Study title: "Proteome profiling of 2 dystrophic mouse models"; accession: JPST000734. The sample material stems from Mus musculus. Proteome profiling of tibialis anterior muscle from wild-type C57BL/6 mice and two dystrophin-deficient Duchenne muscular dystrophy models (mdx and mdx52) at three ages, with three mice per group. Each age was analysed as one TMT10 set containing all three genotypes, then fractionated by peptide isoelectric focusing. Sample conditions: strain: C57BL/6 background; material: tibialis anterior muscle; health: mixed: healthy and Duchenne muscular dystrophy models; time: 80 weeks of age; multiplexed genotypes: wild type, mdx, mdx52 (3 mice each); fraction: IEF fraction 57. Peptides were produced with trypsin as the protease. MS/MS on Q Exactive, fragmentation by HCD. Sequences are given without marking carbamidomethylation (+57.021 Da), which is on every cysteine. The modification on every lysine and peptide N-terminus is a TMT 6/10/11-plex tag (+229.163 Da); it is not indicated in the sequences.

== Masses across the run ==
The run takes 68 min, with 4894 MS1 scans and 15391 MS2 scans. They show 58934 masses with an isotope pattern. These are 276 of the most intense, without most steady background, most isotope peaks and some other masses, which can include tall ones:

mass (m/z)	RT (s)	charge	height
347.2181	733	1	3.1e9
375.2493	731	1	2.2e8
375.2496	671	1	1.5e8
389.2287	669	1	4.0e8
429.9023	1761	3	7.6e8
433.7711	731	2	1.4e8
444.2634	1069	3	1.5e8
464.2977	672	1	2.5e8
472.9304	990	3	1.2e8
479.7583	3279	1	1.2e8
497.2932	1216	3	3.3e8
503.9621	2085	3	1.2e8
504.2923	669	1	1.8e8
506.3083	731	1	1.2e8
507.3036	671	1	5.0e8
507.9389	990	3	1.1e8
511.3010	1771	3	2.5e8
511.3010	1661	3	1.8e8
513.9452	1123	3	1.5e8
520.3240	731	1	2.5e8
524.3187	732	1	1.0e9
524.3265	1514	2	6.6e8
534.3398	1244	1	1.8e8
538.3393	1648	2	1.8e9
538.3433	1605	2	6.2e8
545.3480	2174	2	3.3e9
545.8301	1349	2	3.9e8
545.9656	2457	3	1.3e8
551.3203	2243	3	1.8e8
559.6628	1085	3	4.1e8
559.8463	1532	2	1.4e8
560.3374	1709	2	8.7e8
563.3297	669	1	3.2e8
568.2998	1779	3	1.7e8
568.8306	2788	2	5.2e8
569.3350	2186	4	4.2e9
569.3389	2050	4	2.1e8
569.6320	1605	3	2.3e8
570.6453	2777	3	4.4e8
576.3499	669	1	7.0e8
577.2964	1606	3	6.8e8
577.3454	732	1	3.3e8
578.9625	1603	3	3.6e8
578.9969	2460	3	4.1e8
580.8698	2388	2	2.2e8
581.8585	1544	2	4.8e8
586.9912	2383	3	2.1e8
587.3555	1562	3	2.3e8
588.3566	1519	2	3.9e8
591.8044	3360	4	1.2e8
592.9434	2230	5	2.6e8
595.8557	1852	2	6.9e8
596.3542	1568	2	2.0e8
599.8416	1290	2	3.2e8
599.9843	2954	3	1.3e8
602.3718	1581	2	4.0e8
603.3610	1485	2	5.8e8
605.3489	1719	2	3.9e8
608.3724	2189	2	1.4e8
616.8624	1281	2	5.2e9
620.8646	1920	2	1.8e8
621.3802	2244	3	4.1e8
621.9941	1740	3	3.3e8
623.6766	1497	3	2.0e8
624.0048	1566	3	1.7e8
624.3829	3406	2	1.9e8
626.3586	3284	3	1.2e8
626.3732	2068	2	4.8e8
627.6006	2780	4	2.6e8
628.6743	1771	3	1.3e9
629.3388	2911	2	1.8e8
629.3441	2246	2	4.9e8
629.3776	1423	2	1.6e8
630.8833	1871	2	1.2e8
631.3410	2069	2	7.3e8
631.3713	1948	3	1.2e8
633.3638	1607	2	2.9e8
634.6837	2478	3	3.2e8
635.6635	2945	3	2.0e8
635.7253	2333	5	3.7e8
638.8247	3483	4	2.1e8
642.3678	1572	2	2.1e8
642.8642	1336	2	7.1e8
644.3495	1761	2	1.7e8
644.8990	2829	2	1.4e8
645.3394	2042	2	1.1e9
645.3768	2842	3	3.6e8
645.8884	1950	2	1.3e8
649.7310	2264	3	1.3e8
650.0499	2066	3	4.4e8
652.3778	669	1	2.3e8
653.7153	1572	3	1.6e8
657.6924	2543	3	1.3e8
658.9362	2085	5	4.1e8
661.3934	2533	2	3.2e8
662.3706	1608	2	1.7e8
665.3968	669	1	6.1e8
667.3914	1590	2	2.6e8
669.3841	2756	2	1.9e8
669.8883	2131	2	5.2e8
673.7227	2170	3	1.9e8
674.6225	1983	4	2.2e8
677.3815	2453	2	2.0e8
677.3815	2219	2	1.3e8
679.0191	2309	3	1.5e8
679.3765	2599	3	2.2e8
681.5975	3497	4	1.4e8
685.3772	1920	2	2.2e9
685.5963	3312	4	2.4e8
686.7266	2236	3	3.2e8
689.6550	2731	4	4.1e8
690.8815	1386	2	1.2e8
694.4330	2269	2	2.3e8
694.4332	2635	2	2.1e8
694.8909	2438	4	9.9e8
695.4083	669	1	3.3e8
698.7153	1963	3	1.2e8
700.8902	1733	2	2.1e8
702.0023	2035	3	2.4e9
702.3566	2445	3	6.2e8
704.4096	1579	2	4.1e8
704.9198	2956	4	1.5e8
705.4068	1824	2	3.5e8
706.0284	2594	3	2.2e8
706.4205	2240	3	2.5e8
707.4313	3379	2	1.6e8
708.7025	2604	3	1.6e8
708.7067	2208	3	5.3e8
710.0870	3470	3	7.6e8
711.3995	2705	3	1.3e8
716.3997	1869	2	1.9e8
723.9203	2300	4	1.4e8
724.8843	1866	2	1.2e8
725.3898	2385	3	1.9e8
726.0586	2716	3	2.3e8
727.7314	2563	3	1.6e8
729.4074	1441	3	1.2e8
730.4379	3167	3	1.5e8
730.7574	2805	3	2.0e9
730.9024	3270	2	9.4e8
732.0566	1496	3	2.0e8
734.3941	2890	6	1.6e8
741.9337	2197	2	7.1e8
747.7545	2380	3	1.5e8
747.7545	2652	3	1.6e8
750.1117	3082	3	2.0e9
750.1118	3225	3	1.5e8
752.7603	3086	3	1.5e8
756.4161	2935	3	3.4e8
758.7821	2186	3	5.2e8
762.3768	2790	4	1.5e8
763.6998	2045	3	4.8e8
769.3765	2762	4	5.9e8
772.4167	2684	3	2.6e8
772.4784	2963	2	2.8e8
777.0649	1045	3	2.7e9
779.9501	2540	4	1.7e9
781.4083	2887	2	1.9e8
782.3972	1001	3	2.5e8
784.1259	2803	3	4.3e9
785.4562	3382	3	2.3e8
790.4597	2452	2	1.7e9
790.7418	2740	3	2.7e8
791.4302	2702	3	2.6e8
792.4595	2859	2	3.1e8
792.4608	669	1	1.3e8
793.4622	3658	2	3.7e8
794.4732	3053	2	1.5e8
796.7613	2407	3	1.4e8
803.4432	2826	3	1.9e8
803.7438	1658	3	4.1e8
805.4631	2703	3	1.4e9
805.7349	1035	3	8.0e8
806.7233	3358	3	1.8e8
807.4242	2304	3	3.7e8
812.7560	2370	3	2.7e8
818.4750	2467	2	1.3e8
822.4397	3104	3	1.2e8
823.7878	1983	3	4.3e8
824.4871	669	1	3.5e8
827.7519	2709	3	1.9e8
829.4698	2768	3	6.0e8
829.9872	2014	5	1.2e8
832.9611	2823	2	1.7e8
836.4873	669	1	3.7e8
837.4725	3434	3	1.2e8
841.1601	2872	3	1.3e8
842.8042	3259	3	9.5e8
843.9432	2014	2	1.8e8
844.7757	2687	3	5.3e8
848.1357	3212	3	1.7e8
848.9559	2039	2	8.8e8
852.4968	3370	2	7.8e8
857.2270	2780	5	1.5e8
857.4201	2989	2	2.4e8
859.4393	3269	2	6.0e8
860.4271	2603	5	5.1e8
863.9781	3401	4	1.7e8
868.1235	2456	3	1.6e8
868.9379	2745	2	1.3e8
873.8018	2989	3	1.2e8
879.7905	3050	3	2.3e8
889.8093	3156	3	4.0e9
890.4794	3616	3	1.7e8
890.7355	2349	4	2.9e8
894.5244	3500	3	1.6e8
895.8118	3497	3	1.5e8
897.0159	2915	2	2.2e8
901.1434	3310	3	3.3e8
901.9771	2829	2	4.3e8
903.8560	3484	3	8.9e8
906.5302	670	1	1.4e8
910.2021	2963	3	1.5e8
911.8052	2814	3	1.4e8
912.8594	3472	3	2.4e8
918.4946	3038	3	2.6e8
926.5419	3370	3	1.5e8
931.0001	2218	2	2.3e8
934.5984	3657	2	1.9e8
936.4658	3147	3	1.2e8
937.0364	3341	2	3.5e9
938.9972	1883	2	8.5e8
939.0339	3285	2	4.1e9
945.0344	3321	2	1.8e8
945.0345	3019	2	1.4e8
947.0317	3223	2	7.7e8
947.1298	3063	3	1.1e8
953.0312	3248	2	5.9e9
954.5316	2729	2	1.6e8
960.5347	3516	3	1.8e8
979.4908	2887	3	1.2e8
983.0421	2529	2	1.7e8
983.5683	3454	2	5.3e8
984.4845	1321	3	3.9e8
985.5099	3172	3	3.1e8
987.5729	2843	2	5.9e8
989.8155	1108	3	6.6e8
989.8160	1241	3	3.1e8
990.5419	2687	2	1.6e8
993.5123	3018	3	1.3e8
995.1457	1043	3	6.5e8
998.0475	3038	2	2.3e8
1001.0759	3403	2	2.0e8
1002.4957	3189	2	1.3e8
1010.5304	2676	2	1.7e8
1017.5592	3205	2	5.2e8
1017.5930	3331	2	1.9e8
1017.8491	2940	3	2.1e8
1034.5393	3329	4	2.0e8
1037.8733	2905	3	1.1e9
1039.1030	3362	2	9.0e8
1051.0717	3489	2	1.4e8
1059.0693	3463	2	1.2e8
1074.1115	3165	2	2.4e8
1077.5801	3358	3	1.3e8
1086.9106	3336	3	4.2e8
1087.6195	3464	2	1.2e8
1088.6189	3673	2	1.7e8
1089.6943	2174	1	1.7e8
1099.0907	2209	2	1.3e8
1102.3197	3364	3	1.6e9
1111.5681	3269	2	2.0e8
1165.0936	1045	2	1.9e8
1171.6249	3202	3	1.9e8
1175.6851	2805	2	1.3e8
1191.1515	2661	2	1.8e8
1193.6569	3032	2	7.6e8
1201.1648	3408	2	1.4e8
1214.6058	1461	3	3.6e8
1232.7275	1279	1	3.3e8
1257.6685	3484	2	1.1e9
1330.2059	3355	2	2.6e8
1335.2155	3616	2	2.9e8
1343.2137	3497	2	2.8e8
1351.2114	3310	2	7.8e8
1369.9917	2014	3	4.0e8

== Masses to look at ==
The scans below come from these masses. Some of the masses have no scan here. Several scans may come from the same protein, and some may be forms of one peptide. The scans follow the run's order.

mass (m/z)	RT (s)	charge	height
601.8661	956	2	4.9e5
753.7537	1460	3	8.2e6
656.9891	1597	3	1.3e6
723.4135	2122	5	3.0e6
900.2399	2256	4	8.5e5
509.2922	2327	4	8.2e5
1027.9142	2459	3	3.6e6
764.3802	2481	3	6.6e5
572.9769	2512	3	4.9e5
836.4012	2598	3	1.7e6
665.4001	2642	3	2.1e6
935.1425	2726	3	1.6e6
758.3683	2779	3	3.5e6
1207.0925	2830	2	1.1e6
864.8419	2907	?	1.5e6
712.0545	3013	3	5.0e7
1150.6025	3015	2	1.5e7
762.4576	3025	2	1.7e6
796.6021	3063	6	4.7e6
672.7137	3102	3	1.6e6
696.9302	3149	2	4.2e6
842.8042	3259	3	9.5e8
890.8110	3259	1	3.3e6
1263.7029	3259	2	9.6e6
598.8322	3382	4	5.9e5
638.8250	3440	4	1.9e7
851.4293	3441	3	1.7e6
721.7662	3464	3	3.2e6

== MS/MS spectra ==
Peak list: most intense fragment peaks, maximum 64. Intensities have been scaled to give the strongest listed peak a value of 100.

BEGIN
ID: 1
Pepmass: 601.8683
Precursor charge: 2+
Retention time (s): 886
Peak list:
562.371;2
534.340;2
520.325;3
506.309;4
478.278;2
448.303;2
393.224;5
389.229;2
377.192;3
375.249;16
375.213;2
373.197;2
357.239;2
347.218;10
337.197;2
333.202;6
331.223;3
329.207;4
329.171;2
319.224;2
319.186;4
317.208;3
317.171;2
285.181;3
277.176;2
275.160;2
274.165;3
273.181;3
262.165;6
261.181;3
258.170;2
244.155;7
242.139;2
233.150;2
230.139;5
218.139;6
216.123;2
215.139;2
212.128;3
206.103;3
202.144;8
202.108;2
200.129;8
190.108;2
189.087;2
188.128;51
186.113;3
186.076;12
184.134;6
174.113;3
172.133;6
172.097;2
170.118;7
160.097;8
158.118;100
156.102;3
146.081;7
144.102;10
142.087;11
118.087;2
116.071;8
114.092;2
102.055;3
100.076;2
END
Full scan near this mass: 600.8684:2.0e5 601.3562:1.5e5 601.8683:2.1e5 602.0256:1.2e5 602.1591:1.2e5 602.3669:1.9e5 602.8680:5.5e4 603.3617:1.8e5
Best candidate: no peptide assigned

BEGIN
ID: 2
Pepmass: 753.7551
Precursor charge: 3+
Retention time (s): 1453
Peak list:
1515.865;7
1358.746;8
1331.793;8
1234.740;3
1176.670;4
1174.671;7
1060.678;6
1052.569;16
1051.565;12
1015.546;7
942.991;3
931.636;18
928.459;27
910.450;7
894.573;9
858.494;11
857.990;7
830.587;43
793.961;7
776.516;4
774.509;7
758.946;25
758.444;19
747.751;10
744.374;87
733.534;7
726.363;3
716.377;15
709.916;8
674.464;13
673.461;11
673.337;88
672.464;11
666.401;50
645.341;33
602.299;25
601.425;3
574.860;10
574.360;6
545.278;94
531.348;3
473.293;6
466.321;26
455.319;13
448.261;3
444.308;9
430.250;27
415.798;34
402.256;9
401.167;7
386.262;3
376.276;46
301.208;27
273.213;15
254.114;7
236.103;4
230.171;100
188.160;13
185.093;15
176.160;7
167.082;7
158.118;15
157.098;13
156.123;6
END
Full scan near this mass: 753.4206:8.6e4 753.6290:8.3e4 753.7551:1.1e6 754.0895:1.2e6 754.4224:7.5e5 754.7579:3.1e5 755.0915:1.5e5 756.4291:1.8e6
Best candidate: AEDGAAPSPSSETPKK
Est. probability: 0.99
Marked peaks: 230.171 = intact tag; 545.278 = b3; 673.337 = b5; 744.374 = b6; 666.401 = y8^2+; 376.276 = y1; 830.587 = y3; 415.798 = y3^2+; 645.341 = a5; 430.250 = b2; 301.208 = b1; 928.459 = b8; 466.321 = y4^2+; 602.299 = b4; 758.946 = y10^2+ M+1; 758.444 = y10^2+; 931.636 = y4; 273.213 = a1; 185.093 = internal PS; 716.377 = a6; 455.319 = internal PK; 157.098 = internal PS-28; 858.494 = y13^2+ M+1; 747.751 = precursor-18^3+; 402.256 = a2; 1331.793 = y8; 709.916 = y9^2+; 910.450 = b8-18; 857.990 = y13^2+; 167.082 = internal PS-18; 733.534 = y2; 401.167 = internal PSSE; 793.961 = y11^2+; 574.360 = y6^2+; 1060.678 = y5; 1234.740 = y7; 726.363 = b6-18

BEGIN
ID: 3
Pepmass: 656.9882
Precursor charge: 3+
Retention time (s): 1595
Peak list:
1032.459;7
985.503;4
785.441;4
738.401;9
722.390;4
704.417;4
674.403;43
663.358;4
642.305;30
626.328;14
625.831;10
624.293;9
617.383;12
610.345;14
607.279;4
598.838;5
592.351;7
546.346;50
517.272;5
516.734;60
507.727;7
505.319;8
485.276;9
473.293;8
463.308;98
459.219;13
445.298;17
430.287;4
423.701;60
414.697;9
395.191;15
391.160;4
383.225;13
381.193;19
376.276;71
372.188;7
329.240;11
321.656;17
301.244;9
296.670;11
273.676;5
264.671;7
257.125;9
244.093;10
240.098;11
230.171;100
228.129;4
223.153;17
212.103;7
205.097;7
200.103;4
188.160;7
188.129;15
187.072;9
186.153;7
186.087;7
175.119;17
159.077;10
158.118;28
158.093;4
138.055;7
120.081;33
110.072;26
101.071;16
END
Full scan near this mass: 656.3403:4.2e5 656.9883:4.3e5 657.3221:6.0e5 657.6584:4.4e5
Best candidate: H[Oxidation]SGDFGADAQGAM[Oxidation]SK
Est. probability: 0.90
Marked peaks: 230.171 = intact tag; 463.308 = y2; 376.276 = y1; 516.734 = b8^2+; 423.701 = b6^2+; 546.346 = y3-64; 674.403 = y5-64; 120.081 = F immonium; 642.305 = b4; 110.072 = H immonium; 445.298 = y2-18; 321.656 = b4^2+; 223.153 = y2-18^2+; 101.071 = Q immonium; 395.191 = b5^2+; 610.345 = y3; 459.219 = b7^2+; 383.225 = b1; 617.383 = y4-64; 296.670 = y3-18^2+; 159.077 = internal AD-28; 244.093 = internal GAD; 624.293 = b4-18; 257.125 = internal AQG; 414.697 = b6-18^2+; 187.072 = internal AD; 738.401 = y5; 205.097 = internal FG; 1032.459 = b8; 186.087 = internal QG; 507.727 = b8-18^2+; 158.093 = internal QG-28; 391.160 = internal DFGA; 607.279 = b10-18^2+; 200.103 = internal AQ

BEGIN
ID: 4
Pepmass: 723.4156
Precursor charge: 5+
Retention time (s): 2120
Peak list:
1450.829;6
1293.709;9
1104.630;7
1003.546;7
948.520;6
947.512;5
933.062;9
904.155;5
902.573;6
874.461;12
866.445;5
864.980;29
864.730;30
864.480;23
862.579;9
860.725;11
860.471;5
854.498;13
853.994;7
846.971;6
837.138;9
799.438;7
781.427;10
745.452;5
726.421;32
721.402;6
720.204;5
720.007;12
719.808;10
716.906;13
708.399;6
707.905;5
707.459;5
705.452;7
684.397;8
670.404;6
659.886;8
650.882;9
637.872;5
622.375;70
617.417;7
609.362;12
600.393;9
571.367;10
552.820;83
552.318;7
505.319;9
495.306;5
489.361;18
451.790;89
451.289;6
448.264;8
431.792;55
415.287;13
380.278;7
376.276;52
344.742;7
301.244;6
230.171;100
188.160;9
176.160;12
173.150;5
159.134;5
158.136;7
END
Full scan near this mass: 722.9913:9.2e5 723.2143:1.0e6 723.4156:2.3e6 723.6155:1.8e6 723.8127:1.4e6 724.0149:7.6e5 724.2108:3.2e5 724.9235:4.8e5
Best candidate: TKVDSDITNEADGKPQTFDKEK isolated at M+1
Est. probability: 0.90
Marked peaks: 230.171 = intact tag; 451.790 = b4^2+; 552.820 = b6^2+; 622.375 = y10^3+; 431.792 = y3^2+; 376.276 = y1; 716.906 = b9^2+; 415.287 = internal GK; 609.362 = b7^2+; 874.461 = b12^2+; 720.007 = precursor-17^5+ M+1; 781.427 = b10^2+; 719.808 = precursor-17^5+; 505.319 = y2; 933.062 = y10^2+; 862.579 = y3; 650.882 = b8-18^2+; 684.397 = y12^3+; 659.886 = b8^2+; 344.742 = b2^2+; 1104.630 = b6; 708.399 = b9-17^2+; 902.573 = b4; 721.402 = b14^3+; 1450.829 = y8; 707.905 = b9-18^2+; 720.204 = precursor-17^5+ M+2; 904.155 = y18^3+; 495.306 = b5^2+

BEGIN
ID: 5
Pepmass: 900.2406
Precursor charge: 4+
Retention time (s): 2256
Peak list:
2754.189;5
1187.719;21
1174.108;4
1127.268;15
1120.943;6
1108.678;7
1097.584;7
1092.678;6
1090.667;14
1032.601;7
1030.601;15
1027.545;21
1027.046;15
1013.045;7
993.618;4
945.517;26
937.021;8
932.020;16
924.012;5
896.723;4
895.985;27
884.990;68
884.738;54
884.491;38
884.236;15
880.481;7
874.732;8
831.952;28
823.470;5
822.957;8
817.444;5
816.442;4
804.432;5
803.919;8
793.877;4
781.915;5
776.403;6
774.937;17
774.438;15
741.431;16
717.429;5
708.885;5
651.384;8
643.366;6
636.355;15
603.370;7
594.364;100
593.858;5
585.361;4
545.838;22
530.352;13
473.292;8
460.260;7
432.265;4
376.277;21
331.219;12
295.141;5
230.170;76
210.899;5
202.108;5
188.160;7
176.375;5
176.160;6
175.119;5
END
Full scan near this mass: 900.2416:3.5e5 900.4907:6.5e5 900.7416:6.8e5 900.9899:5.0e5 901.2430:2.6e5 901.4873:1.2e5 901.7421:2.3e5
Best candidate: not identified

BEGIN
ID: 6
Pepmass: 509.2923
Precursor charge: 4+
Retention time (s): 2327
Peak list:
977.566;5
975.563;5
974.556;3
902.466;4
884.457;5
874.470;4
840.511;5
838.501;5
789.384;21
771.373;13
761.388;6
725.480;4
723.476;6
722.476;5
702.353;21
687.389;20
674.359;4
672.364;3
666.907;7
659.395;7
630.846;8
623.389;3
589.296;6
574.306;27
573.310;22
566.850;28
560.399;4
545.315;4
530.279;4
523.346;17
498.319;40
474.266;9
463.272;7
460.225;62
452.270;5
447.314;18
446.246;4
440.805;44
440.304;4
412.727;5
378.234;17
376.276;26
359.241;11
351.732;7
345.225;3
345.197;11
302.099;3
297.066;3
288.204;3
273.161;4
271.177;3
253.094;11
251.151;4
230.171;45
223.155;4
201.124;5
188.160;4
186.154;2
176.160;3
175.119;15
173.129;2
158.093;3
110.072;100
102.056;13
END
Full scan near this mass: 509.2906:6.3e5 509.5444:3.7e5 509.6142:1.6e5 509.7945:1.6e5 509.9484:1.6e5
Best candidate: DDIESLHDKFK
Est. probability: 0.99
Marked peaks: 110.072 = H immonium; 460.225 = b2; 230.171 = intact tag; 440.805 = y3^2+; 498.319 = y4^2+; 566.850 = y5^2+; 376.276 = y1; 573.310 = b3; 702.353 = b4; 789.384 = b5; 378.234 = y5^3+; 523.346 = y2; 771.373 = b5-18; 102.056 = E immonium; 345.197 = b1; 253.094 = internal HD; 666.907 = y7^2+; 761.388 = a5; 884.457 = b6-18; 201.124 = internal SL; 545.315 = a3; 902.466 = b6; 674.359 = a4; 223.155 = internal LH-28; 874.470 = a6; 251.151 = internal LH; 623.389 = y6^2+; 173.129 = internal SL-28

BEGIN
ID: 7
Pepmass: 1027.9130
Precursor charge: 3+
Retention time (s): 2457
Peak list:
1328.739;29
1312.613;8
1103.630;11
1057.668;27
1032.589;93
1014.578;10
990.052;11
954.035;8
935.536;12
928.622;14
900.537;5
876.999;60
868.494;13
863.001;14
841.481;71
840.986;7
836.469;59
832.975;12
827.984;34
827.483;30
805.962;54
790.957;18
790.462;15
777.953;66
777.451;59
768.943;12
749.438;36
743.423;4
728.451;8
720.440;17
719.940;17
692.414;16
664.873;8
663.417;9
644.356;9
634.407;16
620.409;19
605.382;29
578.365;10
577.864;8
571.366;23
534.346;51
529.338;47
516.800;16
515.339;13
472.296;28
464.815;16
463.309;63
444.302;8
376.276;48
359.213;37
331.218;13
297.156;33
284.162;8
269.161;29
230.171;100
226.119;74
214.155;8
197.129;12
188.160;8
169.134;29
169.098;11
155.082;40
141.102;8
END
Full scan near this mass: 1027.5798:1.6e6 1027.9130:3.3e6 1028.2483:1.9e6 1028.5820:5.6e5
Best candidate: ELVKEPLGNDGAAPGAAPVSGSAASK isolated at M+1
Est. probability: 0.99
Marked peaks: 230.171 = intact tag; 1032.589 = y9; 226.119 = internal APG; 841.481 = b12^2+; 777.953 = b10^2+ M+1; 463.309 = y2; 876.999 = b13^2+; 836.469 = y7; 777.451 = b10^2+; 805.962 = b11^2+; 534.346 = y3; 376.276 = y1; 529.338 = b5^2+; 155.082 = internal PG; 359.213 = b1; 749.438 = y6; 297.156 = internal GAAP; 605.382 = y4; 169.134 = internal PV-28; 1328.739 = y13; 472.296 = b2; 1057.668 = b5; 571.366 = b3; 720.440 = b9^2+ M+1; 719.940 = b9^2+; 464.815 = b4^2+; 634.407 = b7^2+; 692.414 = y5; 516.800 = y9^2+; 928.622 = b4; 331.218 = a1; 868.494 = b13-17^2+; 768.943 = b10-17^2+; 935.536 = y8; 832.975 = b12-17^2+; 197.129 = internal PV; 1103.630 = y10; 169.098 = internal AP; 578.365 = b6^2+ M+1; 1014.578 = y9-18; 954.035 = b15^2+; 577.864 = b6^2+; 664.873 = y13^2+; 141.102 = internal AP-28; 284.162 = internal PVS; 444.302 = a2

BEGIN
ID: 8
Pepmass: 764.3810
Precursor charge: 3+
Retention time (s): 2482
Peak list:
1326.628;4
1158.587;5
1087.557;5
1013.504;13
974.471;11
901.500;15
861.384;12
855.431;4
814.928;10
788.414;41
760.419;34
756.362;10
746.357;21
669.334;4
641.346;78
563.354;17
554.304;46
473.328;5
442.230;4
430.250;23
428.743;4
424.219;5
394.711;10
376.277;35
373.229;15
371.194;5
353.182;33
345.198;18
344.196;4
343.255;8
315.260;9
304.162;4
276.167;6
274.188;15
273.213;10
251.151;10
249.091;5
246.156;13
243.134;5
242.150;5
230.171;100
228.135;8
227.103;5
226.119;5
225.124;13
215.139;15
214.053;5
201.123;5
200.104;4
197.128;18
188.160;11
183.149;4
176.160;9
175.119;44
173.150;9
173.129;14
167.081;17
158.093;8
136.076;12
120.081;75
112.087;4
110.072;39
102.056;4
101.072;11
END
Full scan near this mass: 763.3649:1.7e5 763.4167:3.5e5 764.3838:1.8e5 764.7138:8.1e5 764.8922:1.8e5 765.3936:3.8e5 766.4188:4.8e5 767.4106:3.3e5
Best candidate: E[Methyl]GPNFITM[Oxidation]EGTVSDHIER
Est. probability: 0.90
Marked peaks: 230.171 = intact tag; 641.346 = b4; 120.081 = F immonium; 554.304 = y4; 175.119 = y1; 788.414 = b5; 110.072 = H immonium; 760.419 = a5; 430.250 = b2; 197.128 = internal IT-18; 215.139 = internal IT; 373.229 = b1; 901.500 = b6; 173.129 = internal TV-28; 1013.504 = y9; 225.124 = internal IE-18; 756.362 = y6; 251.151 = internal HI; 158.093 = y1-17; 249.091 = internal TM[Oxidation]; 201.123 = internal TV; 243.134 = internal IE; 112.087 = R-17 immonium; 304.162 = y2; 1326.628 = y12-64; 855.431 = y7; 102.056 = E immonium; 669.334 = y5

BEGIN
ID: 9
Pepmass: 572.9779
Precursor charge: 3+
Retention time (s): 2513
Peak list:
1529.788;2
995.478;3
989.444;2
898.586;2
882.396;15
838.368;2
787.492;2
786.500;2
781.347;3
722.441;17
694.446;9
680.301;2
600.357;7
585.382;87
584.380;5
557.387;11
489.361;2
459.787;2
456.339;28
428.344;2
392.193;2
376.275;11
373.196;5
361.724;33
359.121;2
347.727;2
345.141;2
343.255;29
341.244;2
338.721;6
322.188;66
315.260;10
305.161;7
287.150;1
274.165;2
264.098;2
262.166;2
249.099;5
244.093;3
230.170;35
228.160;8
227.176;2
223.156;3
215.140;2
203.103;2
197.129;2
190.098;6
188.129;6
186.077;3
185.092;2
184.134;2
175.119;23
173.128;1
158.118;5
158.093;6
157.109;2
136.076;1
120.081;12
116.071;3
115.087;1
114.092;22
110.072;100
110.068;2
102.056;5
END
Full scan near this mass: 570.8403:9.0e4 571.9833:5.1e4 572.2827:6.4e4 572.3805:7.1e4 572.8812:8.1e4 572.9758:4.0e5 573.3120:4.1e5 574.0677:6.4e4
Best candidate: LLEHITTNEDFR
Est. probability: 0.99
Marked peaks: 110.072 = H immonium; 585.382 = b3; 322.188 = y2; 230.170 = intact tag; 361.724 = b4^2+; 343.255 = b1; 456.339 = b2; 175.119 = y1; 722.441 = b4; 882.396 = y7; 120.081 = F immonium; 557.387 = a3; 315.260 = a1; 694.446 = a4; 305.161 = y2-17; 158.093 = y1-17; 102.056 = E immonium; 781.347 = y6; 995.478 = y8; 244.093 = internal NE; 197.129 = internal IT-18; 185.092 = internal TT-18; 459.787 = b6-18^2+; 680.301 = y5; 428.344 = a2; 203.103 = internal TT; 157.109 = y1-18; 345.141 = internal TNE; 359.121 = internal NED; 215.140 = internal IT

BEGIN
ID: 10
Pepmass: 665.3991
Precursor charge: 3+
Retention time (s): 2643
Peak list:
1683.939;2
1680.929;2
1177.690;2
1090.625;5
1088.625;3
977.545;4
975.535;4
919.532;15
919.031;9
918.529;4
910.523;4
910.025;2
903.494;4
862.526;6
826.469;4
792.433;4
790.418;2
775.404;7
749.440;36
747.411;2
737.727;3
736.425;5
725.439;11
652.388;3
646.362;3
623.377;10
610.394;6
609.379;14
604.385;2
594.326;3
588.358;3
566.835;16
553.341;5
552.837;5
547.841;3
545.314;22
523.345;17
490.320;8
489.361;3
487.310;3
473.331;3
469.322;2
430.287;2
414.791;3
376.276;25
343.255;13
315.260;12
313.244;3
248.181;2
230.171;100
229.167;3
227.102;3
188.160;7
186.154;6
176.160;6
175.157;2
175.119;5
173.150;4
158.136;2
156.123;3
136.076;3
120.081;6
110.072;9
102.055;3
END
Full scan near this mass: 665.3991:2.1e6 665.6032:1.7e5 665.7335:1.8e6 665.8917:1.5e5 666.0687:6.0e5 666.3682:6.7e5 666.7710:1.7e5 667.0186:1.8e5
Best candidate: ISDTEKLPEFK
Est. probability: 0.99
Marked peaks: 230.171 = intact tag; 749.440 = y4; 376.276 = y1; 545.314 = b3; 523.345 = y2; 566.835 = b6^2+; 343.255 = b1; 315.260 = a1; 725.439 = y8^2+; 623.377 = b7^2+; 775.404 = b5; 610.394 = y6^2+; 120.081 = F immonium; 862.526 = y5; 736.425 = b9^2+; 826.469 = y10^2+; 588.358 = internal TEK; 487.310 = internal EK; 652.388 = y3; 227.102 = internal PE; 646.362 = b4; 102.055 = E immonium; 430.287 = b2; 747.411 = a5

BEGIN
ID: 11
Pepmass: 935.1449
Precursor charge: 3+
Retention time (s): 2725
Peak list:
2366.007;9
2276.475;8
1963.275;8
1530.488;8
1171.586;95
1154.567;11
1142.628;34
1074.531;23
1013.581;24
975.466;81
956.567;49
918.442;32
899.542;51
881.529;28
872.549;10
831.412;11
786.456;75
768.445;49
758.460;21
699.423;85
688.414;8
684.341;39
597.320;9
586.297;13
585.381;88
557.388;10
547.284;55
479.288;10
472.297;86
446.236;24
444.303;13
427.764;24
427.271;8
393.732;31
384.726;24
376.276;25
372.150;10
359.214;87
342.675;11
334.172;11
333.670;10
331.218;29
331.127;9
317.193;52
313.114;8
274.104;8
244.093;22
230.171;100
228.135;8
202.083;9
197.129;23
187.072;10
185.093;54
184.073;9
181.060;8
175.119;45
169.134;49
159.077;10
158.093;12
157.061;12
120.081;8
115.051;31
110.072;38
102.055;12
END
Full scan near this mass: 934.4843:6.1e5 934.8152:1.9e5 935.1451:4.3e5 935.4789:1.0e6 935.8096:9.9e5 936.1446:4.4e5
Best candidate: ELLNSLGGESSGGTTPVGSFHTEAAR
Est. probability: 0.99
Marked peaks: 230.171 = intact tag; 1171.586 = y11; 585.381 = b3; 359.214 = b1; 472.297 = b2; 699.423 = b4; 975.466 = y9; 786.456 = b5; 547.284 = y5; 317.193 = y3; 899.542 = b6; 768.445 = b5-18; 169.134 = internal PV-28; 956.567 = b7; 175.119 = y1; 684.341 = y6; 110.072 = H immonium; 1142.628 = b9; 918.442 = y8; 115.051 = internal GG; 331.218 = a1; 881.529 = b6-18; 1013.581 = b8; 446.236 = y4; 1074.531 = y10; 197.129 = internal PV; 244.093 = internal GGE; 758.460 = a5; 586.297 = y11^2+; 444.303 = a2; 102.055 = E immonium; 158.093 = y1-17; 1154.567 = y11-17; 831.412 = y7; 342.675 = y6^2+; 333.670 = y6-18^2+; 187.072 = internal GE; 159.077 = internal GT; 557.388 = a3; 184.073 = internal NS-18; 331.127 = internal GGES; 202.083 = internal NS; 120.081 = F immonium; 274.104 = internal GES; 228.135 = internal LN

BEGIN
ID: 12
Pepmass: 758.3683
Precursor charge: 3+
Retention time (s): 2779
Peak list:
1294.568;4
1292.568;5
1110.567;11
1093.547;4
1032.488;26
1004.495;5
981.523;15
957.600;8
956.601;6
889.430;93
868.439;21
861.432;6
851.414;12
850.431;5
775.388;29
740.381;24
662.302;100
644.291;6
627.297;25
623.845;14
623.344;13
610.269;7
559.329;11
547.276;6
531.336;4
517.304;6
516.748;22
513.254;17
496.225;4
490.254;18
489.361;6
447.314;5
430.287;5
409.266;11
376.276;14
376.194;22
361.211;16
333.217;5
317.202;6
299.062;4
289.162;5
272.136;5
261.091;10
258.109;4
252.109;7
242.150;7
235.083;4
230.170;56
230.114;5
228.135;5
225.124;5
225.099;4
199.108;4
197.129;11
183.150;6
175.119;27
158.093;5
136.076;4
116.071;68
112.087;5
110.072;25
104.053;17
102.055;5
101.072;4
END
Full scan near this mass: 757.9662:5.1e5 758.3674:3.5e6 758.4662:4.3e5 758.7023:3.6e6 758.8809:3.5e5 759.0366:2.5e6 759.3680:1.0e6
Best candidate: MEGDLNE[Methyl]MEIQLNHSNR
Est. probability: 0.90
Marked peaks: 662.302 = b4; 889.430 = b6; 230.170 = intact tag; 775.388 = b5; 175.119 = y1; 1032.488 = b7; 627.297 = y5; 110.072 = H immonium; 740.381 = y6; 376.194 = y3; 868.439 = y7; 490.254 = b2; 104.053 = M immonium; 513.254 = y4; 361.211 = b1; 981.523 = y8; 851.414 = y7-17; 1110.567 = y9; 261.091 = internal ME; 252.109 = internal NH; 242.150 = internal IQ; 610.269 = y5-17; 644.291 = b4-18; 861.432 = a6; 547.276 = b3; 289.162 = y2; 333.217 = a1; 102.055 = E immonium; 272.136 = y2-17; 228.135 = internal LN; 850.431 = y7-18; 112.087 = R-17 immonium; 230.114 = internal NE[Methyl]-28; 158.093 = y1-17; 1004.495 = a7; 1292.568 = b9; 101.072 = Q immonium; 225.099 = internal HS; 496.225 = y4-17; 258.109 = internal NE[Methyl]; 1093.547 = y9-17

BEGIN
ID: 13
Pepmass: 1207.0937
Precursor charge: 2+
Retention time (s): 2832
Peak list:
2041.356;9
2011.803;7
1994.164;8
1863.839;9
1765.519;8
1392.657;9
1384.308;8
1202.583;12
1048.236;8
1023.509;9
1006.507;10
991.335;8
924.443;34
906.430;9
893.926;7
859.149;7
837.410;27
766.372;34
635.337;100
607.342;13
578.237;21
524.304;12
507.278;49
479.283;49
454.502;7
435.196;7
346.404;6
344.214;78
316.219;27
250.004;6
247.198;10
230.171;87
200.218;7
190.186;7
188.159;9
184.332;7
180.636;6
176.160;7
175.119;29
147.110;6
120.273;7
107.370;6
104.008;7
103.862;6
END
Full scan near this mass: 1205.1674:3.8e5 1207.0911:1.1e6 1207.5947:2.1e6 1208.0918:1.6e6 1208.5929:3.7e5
Best candidate: NYQMASVTSPSLVVECGGER
Est. probability: 0.99
Marked peaks: 635.337 = b3; 230.171 = intact tag; 344.214 = b1; 507.278 = b2; 479.283 = a2; 924.443 = b6; 766.372 = b4; 175.119 = y1; 837.410 = b5; 316.219 = a1; 578.237 = y5; 607.342 = a3; 1202.583 = y11; 1023.509 = b7; 906.430 = b6-18

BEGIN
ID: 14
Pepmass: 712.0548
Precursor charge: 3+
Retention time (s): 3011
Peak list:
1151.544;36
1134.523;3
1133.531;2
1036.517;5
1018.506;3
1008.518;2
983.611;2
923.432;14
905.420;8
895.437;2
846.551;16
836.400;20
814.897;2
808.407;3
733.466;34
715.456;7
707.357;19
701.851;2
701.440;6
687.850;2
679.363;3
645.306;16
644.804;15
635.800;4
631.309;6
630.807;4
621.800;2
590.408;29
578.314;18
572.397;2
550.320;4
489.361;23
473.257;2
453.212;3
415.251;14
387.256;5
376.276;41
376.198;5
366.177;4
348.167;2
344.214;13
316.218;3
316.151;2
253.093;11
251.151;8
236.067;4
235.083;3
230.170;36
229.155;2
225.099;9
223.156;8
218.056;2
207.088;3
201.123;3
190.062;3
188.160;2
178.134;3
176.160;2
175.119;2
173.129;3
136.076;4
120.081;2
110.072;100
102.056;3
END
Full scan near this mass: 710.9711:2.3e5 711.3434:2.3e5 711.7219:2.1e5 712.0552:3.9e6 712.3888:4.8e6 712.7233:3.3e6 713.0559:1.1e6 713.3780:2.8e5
Best candidate: NAYEESLDHLE[Methyl]TLK
Est. probability: 0.90
Marked peaks: 110.072 = H immonium; 376.276 = y1; 230.170 = intact tag; 1151.544 = b8; 733.466 = y4; 590.408 = y3; 489.361 = y2; 836.400 = b5; 707.357 = b4; 578.314 = b3; 645.306 = b9^2+ M+1; 846.551 = y5; 644.804 = b9^2+; 415.251 = b2; 923.432 = b6; 344.214 = b1; 253.093 = internal DH; 225.099 = internal DH-28; 251.151 = internal HL; 223.156 = internal HL-28; 905.420 = b6-18; 715.456 = y4-18; 387.256 = a2; 1036.517 = b7; 366.177 = internal LDH; 136.076 = Y immonium; 550.320 = a3; 635.800 = b9-18^2+; 1018.506 = b7-18; 808.407 = a5; 173.129 = internal SL-28; 679.363 = a4; 102.056 = E immonium; 453.212 = internal SLDH; 201.123 = internal SL; 1134.523 = b8-17; 316.218 = a1; 316.151 = internal SLD; 1133.531 = b8-18; 895.437 = a6; 1008.518 = a7; 572.397 = y3-18; 983.611 = y6

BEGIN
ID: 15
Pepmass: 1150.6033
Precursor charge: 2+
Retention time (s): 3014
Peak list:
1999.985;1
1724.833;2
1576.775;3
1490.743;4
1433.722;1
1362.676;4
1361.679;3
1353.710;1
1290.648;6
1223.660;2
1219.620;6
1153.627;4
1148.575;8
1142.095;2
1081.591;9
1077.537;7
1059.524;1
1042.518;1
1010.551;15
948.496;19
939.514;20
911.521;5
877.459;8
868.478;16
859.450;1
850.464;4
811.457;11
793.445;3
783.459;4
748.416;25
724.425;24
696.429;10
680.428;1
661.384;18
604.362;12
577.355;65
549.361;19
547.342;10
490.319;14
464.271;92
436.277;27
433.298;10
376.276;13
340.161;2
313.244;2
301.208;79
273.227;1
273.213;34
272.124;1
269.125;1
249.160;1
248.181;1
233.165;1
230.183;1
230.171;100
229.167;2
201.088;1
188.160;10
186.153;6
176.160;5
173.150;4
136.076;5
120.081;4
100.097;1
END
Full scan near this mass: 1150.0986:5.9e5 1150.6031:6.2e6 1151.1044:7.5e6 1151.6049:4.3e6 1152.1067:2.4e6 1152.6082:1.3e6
Best candidate: AYLFSGAAAAAEAESGGGGGK
Est. probability: 0.99
Marked peaks: 230.171 = intact tag; 464.271 = b2; 301.208 = b1; 577.355 = b3; 273.213 = a1; 436.277 = a2; 748.416 = y7; 724.425 = b4; 939.514 = b7; 549.361 = a3; 948.496 = y9; 661.384 = y6; 868.478 = b6; 1010.551 = b8; 490.319 = y3; 376.276 = y1; 604.362 = y5; 811.457 = b5; 696.429 = a4; 547.342 = y4; 433.298 = y2; 1081.591 = b9; 877.459 = y8; 1148.575 = y11; 1077.537 = y10; 1219.620 = y12; 1290.648 = y13; 911.521 = a7; 136.076 = Y immonium; 850.464 = b6-18; 1362.676 = y14 M+1; 783.459 = a5; 120.081 = F immonium; 793.445 = b5-18; 1576.775 = y17; 1361.679 = y14; 1142.095 = precursor-17^2+; 1223.660 = b11; 272.124 = internal AAE; 201.088 = internal AE; 1999.985 = y20; 859.450 = y8-18; 1059.524 = y10-18

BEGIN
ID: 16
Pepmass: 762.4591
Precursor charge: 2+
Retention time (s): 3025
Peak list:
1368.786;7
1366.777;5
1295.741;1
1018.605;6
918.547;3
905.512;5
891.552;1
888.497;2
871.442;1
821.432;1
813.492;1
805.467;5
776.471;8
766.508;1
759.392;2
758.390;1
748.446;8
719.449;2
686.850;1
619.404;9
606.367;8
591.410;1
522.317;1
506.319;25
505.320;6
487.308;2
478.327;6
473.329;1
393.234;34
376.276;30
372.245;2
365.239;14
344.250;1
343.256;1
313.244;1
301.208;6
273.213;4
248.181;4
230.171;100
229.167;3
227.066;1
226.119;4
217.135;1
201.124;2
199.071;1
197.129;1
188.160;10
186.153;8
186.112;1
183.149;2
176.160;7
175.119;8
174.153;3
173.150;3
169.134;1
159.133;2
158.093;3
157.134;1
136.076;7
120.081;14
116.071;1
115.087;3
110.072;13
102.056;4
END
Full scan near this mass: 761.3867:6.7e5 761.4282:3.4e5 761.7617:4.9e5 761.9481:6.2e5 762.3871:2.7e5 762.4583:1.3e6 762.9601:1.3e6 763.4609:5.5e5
Best candidate: YIIEGLTEK
Est. probability: 0.99
Marked peaks: 230.171 = intact tag; 393.234 = b1; 376.276 = y1; 506.319 = b2; 365.239 = a1; 619.404 = b3; 606.367 = y3; 776.471 = y5; 748.446 = b4; 136.076 = Y immonium; 505.320 = y2; 1018.605 = y7; 478.327 = a2; 805.467 = b5; 905.512 = y6; 102.056 = E immonium; 918.547 = b6; 888.497 = y6-17; 487.308 = y2-18; 719.449 = y4; 591.410 = a3

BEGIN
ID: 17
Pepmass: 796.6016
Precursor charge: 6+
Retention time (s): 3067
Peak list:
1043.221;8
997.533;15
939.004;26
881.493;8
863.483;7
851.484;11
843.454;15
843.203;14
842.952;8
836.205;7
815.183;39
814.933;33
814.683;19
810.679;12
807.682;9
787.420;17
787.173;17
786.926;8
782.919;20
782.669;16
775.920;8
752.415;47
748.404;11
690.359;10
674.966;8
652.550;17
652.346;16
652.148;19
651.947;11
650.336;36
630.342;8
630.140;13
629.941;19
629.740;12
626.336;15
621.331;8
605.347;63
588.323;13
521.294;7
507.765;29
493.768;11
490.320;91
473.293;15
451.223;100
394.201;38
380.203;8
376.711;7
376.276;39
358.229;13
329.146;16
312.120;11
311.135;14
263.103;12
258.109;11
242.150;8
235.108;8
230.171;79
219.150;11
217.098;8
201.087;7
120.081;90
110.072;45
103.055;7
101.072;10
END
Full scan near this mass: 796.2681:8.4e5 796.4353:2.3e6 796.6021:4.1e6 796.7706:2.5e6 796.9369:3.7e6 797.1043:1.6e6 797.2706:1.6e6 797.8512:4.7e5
Best candidate: QYEHNIINYKN[Deamidated]NIDKLEGDHQLIQEALVFDNK isolated at M+1
Est. probability: 0.75
Other possibilities: QYEHNIIN[Deamidated]YKNNIDKLEGDHQLIQEALVFDNK isolated at M+1 - 0.05; something else - 0.20
Marked peaks for the first candidate: 451.223 = b5^2+; 490.320 = y2; 120.081 = F immonium; 230.171 = intact tag; 605.347 = y3; 752.415 = y4; 110.072 = H immonium; 376.276 = y1; 394.201 = b4^2+; 650.336 = b3; 507.765 = b6^2+; 939.004 = b11^2+; 329.146 = internal QEA; 473.293 = y2-17; 997.533 = b19^3+; 626.336 = b11^3+; 311.135 = internal QEA-18; 358.229 = b1; 588.323 = y3-17; 263.103 = internal FD; 258.109 = internal QE; 851.484 = y5; 101.072 = Q immonium; 1043.221 = b20^3+; 235.108 = internal FD-28; 242.150 = internal QL; 621.331 = b8^2+; 881.493 = b10^2+; 201.087 = internal EA; 521.294 = b2; 376.711 = y4^2+

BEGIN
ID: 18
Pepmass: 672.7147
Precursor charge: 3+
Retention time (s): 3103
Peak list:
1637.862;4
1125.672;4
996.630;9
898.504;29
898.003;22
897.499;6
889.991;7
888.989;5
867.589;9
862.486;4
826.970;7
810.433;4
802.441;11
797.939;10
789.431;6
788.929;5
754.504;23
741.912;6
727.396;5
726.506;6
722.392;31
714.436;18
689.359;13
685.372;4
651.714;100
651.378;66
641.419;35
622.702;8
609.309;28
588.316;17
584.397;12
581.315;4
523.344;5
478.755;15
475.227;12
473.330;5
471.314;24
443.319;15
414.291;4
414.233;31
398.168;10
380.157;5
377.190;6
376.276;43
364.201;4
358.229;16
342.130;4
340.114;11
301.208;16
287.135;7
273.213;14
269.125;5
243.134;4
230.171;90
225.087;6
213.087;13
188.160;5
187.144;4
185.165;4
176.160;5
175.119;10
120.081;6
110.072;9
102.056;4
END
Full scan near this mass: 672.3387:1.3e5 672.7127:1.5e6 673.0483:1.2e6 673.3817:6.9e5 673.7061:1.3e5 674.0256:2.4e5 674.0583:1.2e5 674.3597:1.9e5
Best candidate: AGLLGLLEEM[Oxidation]RD[Dehydrated]DK
Est. probability: 0.45
Other possibilities: AGLLGLLEEM[Oxidation]RDD[Dehydrated]K - 0.45
Marked peaks for the first candidate: 651.714 = precursor-64^3+ M+1; 230.171 = intact tag; 651.378 = precursor-64^3+; 376.276 = y1; 641.419 = b5; 471.314 = b3; 754.504 = b6; 588.316 = y3; 301.208 = b1; 358.229 = b2; 443.319 = a3; 273.213 = a1; 584.397 = b4; 867.589 = b7; 996.630 = b8; 726.506 = a6; 727.396 = y4-17; 102.056 = E immonium; 1125.672 = b9; 364.201 = y4-17^2+

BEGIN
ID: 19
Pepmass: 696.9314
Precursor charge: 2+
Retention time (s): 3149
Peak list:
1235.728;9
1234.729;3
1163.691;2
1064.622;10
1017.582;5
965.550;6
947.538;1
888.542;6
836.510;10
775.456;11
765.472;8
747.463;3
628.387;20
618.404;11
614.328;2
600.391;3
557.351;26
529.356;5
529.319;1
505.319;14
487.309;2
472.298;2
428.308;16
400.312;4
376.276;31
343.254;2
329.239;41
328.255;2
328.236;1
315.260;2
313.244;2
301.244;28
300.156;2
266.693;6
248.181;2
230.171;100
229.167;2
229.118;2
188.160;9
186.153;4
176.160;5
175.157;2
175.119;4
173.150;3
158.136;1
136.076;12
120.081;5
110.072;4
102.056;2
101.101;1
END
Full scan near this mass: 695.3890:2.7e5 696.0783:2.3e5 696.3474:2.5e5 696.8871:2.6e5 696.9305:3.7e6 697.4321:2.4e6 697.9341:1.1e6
Best candidate: VVEAFLEK
Est. probability: 0.99
Marked peaks: 230.171 = intact tag; 329.239 = b1; 376.276 = y1; 301.244 = a1; 557.351 = b3; 628.387 = b4; 428.308 = b2; 505.319 = y2; 775.456 = b5; 618.404 = y3; 836.510 = y5; 1064.622 = y7; 765.472 = y4; 888.542 = b6; 965.550 = y6; 529.356 = a3; 1017.582 = b7; 120.081 = F immonium; 400.312 = a2; 600.391 = y3-18; 747.463 = y4-18; 300.156 = internal VEA; 102.056 = E immonium; 487.309 = y2-18; 229.118 = internal VE; 947.538 = y6-18

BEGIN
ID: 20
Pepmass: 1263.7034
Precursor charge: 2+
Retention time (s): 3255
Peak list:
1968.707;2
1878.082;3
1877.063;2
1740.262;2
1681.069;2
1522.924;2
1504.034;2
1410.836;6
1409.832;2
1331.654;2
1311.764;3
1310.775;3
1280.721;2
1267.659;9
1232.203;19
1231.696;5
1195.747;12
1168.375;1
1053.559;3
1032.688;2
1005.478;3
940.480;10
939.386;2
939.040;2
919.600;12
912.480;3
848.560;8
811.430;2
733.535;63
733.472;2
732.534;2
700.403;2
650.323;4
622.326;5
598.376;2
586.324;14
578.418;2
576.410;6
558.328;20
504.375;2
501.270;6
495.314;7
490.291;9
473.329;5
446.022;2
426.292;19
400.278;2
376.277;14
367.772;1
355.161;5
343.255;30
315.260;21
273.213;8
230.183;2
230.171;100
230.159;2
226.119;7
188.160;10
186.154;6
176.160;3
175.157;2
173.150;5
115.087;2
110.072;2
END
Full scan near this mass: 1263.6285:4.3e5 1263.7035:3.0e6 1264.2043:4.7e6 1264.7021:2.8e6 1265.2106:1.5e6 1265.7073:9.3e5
Best candidate: LM[Oxidation]CPQEIVDYIADKK
Est. probability: 0.99
Marked peaks: 230.171 = intact tag; 733.535 = y2; 343.255 = b1; 315.260 = a1; 426.292 = b2-64; 586.324 = b3-64; 376.277 = y1; 919.600 = y4; 1195.747 = y6; 940.480 = b6-64; 1267.659 = b9-64; 490.291 = b2; 848.560 = y3; 1231.696 = precursor-64^2+; 622.326 = a3; 355.161 = internal PQE; 650.323 = b3; 1878.082 = y12 M+1; 1053.559 = b7-64; 1310.775 = y7; 811.430 = b5-64; 1032.688 = y5; 939.040 = y12^2+; 1331.654 = b9; 1409.832 = y8; 1877.063 = y12; 1522.924 = y9

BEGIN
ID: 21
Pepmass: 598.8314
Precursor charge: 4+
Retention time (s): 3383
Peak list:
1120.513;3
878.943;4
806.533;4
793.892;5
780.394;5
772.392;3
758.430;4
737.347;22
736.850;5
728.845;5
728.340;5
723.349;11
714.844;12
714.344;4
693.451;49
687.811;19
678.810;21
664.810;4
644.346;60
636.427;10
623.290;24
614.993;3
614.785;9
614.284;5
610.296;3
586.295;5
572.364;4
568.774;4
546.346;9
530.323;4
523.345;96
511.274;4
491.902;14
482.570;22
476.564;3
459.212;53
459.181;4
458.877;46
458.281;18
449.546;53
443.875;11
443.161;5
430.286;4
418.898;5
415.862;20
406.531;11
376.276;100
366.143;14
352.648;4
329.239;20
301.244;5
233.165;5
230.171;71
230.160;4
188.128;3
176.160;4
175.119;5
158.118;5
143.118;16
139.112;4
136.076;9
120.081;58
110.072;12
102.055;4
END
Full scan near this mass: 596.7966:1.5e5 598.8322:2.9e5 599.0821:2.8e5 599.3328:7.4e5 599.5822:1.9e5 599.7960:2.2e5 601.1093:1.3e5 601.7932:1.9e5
Best candidate: VEADLAGHGQEVLIGLFK with a calcium ion in place of two protons (+37.947 Da) (unlocalised)
Est. probability: 0.90
Marked peaks: 376.276 = y1; 523.345 = y2; 230.171 = intact tag; 120.081 = F immonium; 693.451 = y4; 623.290 = b10^2+; 737.347 = b12^2+; 678.810 = b11-18^2+; 329.239 = b1; 687.811 = b11^2+; 458.281 = b2; 110.072 = H immonium; 636.427 = y3; 728.845 = b12-18^2+ M+1; 728.340 = b12-18^2+; 614.284 = b10-18^2+; 301.244 = a1; 793.892 = b13^2+; 102.055 = E immonium; 878.943 = b15^2+; 806.533 = y5; 430.286 = a2

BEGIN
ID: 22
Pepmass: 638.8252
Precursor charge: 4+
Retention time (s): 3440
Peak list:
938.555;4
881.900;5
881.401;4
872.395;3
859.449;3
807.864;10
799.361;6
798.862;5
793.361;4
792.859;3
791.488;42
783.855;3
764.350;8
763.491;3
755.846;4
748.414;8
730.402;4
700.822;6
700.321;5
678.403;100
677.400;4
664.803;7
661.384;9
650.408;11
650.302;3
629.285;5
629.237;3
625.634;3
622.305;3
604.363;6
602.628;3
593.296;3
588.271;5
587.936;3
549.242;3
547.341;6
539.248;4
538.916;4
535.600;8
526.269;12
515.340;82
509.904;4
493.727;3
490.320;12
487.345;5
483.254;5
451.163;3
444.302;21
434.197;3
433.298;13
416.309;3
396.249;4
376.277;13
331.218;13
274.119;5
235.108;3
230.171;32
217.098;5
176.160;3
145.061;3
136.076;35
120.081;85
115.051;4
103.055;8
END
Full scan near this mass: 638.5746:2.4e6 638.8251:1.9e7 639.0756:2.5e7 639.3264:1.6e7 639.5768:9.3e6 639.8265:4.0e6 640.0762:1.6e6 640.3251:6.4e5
Against scan 15, the neutral mass is about 252.08 Da heavier. The peaks in common include scan 15's y1, y2, y3, y4, y5, y6 and y7.
Best candidate: TLAYLFSGAAAAAEAESGGGGGK and a calcium ion in place of two protons (+37.947 Da), position not fixed by the fragments
Est. probability: 0.90
Marked peaks: 678.403 = b4; 120.081 = F immonium; 515.340 = b3; 791.488 = b5; 136.076 = Y immonium; 230.171 = intact tag; 444.302 = b2; 433.298 = y2; 376.277 = y1; 331.218 = b1; 490.320 = y3; 650.408 = a4; 807.864 = y17^2+; 661.384 = y6; 748.414 = y7; 764.350 = y16^2+; 664.803 = y13^2+; 700.822 = y14^2+ M+1; 604.363 = y5; 799.361 = y17-17^2+; 547.341 = y4; 629.285 = y12^2+; 487.345 = a3; 881.900 = y18^2+ M+1; 798.862 = y17-18^2+; 700.321 = y14^2+; 881.401 = y18^2+; 115.051 = internal GG; 938.555 = b6; 730.402 = y7-18; 493.727 = y9^2+; 145.061 = internal SG; 416.309 = a2; 549.242 = y10-18^2+; 872.395 = y18-18^2+; 763.491 = a5; 235.108 = internal AY

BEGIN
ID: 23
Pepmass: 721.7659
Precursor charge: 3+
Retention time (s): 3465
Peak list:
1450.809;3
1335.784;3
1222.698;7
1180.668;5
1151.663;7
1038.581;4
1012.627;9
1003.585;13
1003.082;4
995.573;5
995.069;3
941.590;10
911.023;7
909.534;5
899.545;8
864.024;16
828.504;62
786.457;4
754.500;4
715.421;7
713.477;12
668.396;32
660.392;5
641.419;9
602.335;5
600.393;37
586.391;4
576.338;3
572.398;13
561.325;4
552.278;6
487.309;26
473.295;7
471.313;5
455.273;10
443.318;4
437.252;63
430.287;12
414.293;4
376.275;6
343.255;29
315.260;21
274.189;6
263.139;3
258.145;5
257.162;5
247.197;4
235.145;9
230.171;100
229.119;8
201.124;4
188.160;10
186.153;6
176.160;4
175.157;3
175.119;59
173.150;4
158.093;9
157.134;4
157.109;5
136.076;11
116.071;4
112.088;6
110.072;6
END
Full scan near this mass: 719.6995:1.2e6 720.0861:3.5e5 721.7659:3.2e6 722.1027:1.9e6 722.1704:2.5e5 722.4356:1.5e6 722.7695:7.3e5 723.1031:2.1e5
Best candidate: LSGLLDLALEKDYVR
Est. probability: 0.99
Marked peaks: 230.171 = intact tag; 437.252 = y3; 828.504 = b6; 175.119 = y1; 600.393 = b4; 668.396 = y9^2+; 343.255 = b1; 487.309 = b3; 315.260 = a1; 864.024 = b12^2+; 572.398 = a4; 430.287 = b2; 713.477 = b5; 136.076 = Y immonium; 941.590 = b7; 455.273 = y5^2+; 1012.627 = b8; 235.145 = internal YV-28; 158.093 = y1-17; 229.119 = internal LD; 911.023 = y14^2+; 473.295 = internal KD; 1222.698 = y8; 715.421 = internal LEKD; 1151.663 = y7; 112.088 = R-17 immonium; 552.278 = y4; 274.189 = y2; 258.145 = internal SGL; 157.109 = y1-18; 257.162 = y2-17; 602.335 = internal EKD; 909.534 = y5; 1038.581 = y6; 201.124 = internal LD-28; 1450.809 = y10; 1335.784 = y9; 263.139 = internal YV; 576.338 = y7^2+

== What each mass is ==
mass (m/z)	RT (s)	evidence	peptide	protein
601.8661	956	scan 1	unlabelled	-
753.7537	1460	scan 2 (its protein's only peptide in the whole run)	AEDGAAPSPSSETPKK	Marcks (rests on one peptide)
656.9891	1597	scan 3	H[Oxidation]SGDFGADAQGAM[Oxidation]SK	Mb
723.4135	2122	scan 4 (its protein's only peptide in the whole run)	TKVDSDITNEADGKPQTFDKEK isolated at M+1	Iigp1 (rests on one peptide)
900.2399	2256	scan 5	unlabelled	-
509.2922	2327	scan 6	DDIESLHDKFK	Dync1h1
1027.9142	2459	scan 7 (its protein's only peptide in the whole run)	ELVKEPLGNDGAAPGAAPVSGSAASK isolated at M+1	Vps11 (rests on one peptide)
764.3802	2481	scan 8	E[Methyl]GPNFITM[Oxidation]EGTVSDHIER	Phkb
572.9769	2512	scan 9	LLEHITTNEDFR	Ppm1b
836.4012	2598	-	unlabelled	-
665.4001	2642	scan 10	ISDTEKLPEFK	Phkb
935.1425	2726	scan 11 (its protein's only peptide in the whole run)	ELLNSLGGESSGGTTPVGSFHTEAAR	Arhgef11 (rests on one peptide)
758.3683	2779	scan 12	MEGDLNE[Methyl]MEIQLNHSNR	Myh1 (or a close relative)
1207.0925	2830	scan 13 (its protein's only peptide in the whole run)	NYQMASVTSPSLVVECGGER	Myof (rests on one peptide)
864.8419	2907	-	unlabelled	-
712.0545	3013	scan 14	NAYEESLDHLE[Methyl]TLK	Myh1
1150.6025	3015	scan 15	AYLFSGAAAAAEAESGGGGGK	Myh1
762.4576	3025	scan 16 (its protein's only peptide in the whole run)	YIIEGLTEK	Ints10 (rests on one peptide)
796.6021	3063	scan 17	QYEHNIINYKN[Deamidated]NIDKLEGDHQLIQEALVFDNK isolated at M+1 (uncertain)	Actn2, if the peptide is right
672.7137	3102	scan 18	AGLLGLLEEM[Oxidation]RD[Dehydrated]DK (site uncertain)	Myh1 (or a close relative)
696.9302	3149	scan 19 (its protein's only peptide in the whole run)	VVEAFLEK	Syne1 (rests on one peptide)
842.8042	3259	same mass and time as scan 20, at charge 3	LM[Oxidation]CPQEIVDYIADKK	Ndufab1
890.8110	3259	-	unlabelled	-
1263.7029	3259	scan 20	LM[Oxidation]CPQEIVDYIADKK	Ndufab1
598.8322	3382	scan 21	VEADLAGHGQEVLIGLFK, carrying a calcium ion in place of two protons (+37.947 Da) at an undetermined site	Mb
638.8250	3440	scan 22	TLAYLFSGAAAAAEAESGGGGGK and a calcium ion in place of two protons (+37.947 Da), position not fixed by the fragments	Myh1
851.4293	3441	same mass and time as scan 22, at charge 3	TLAYLFSGAAAAAEAESGGGGGK, carrying a calcium ion in place of two protons (+37.947 Da) at an undetermined site	Myh1
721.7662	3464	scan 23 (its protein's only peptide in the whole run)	LSGLLDLALEKDYVR	Amy1 (rests on one peptide)

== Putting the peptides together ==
- Scans 3 and 21: 2 peptides of Myoglobin (Mb, P04247). These scans cover residues 18-35 and 120-134 of its 154 residues.
- Scans 8 and 10: 2 peptides of Phosphorylase b kinase regulatory subunit beta (Phkb, Q7TSH2). These scans cover residues 665-675 and 743-760 of its 1085 residues.
- Scans 12, 14, 15, 18 and 22: 5 peptides of Myosin-1 (Myh1, Q5SX40). These scans cover residues 619-641, 774-787, 1493-1506 and 1625-1641 of its 1942 residues. 2 of the peptides could also come from a close relative.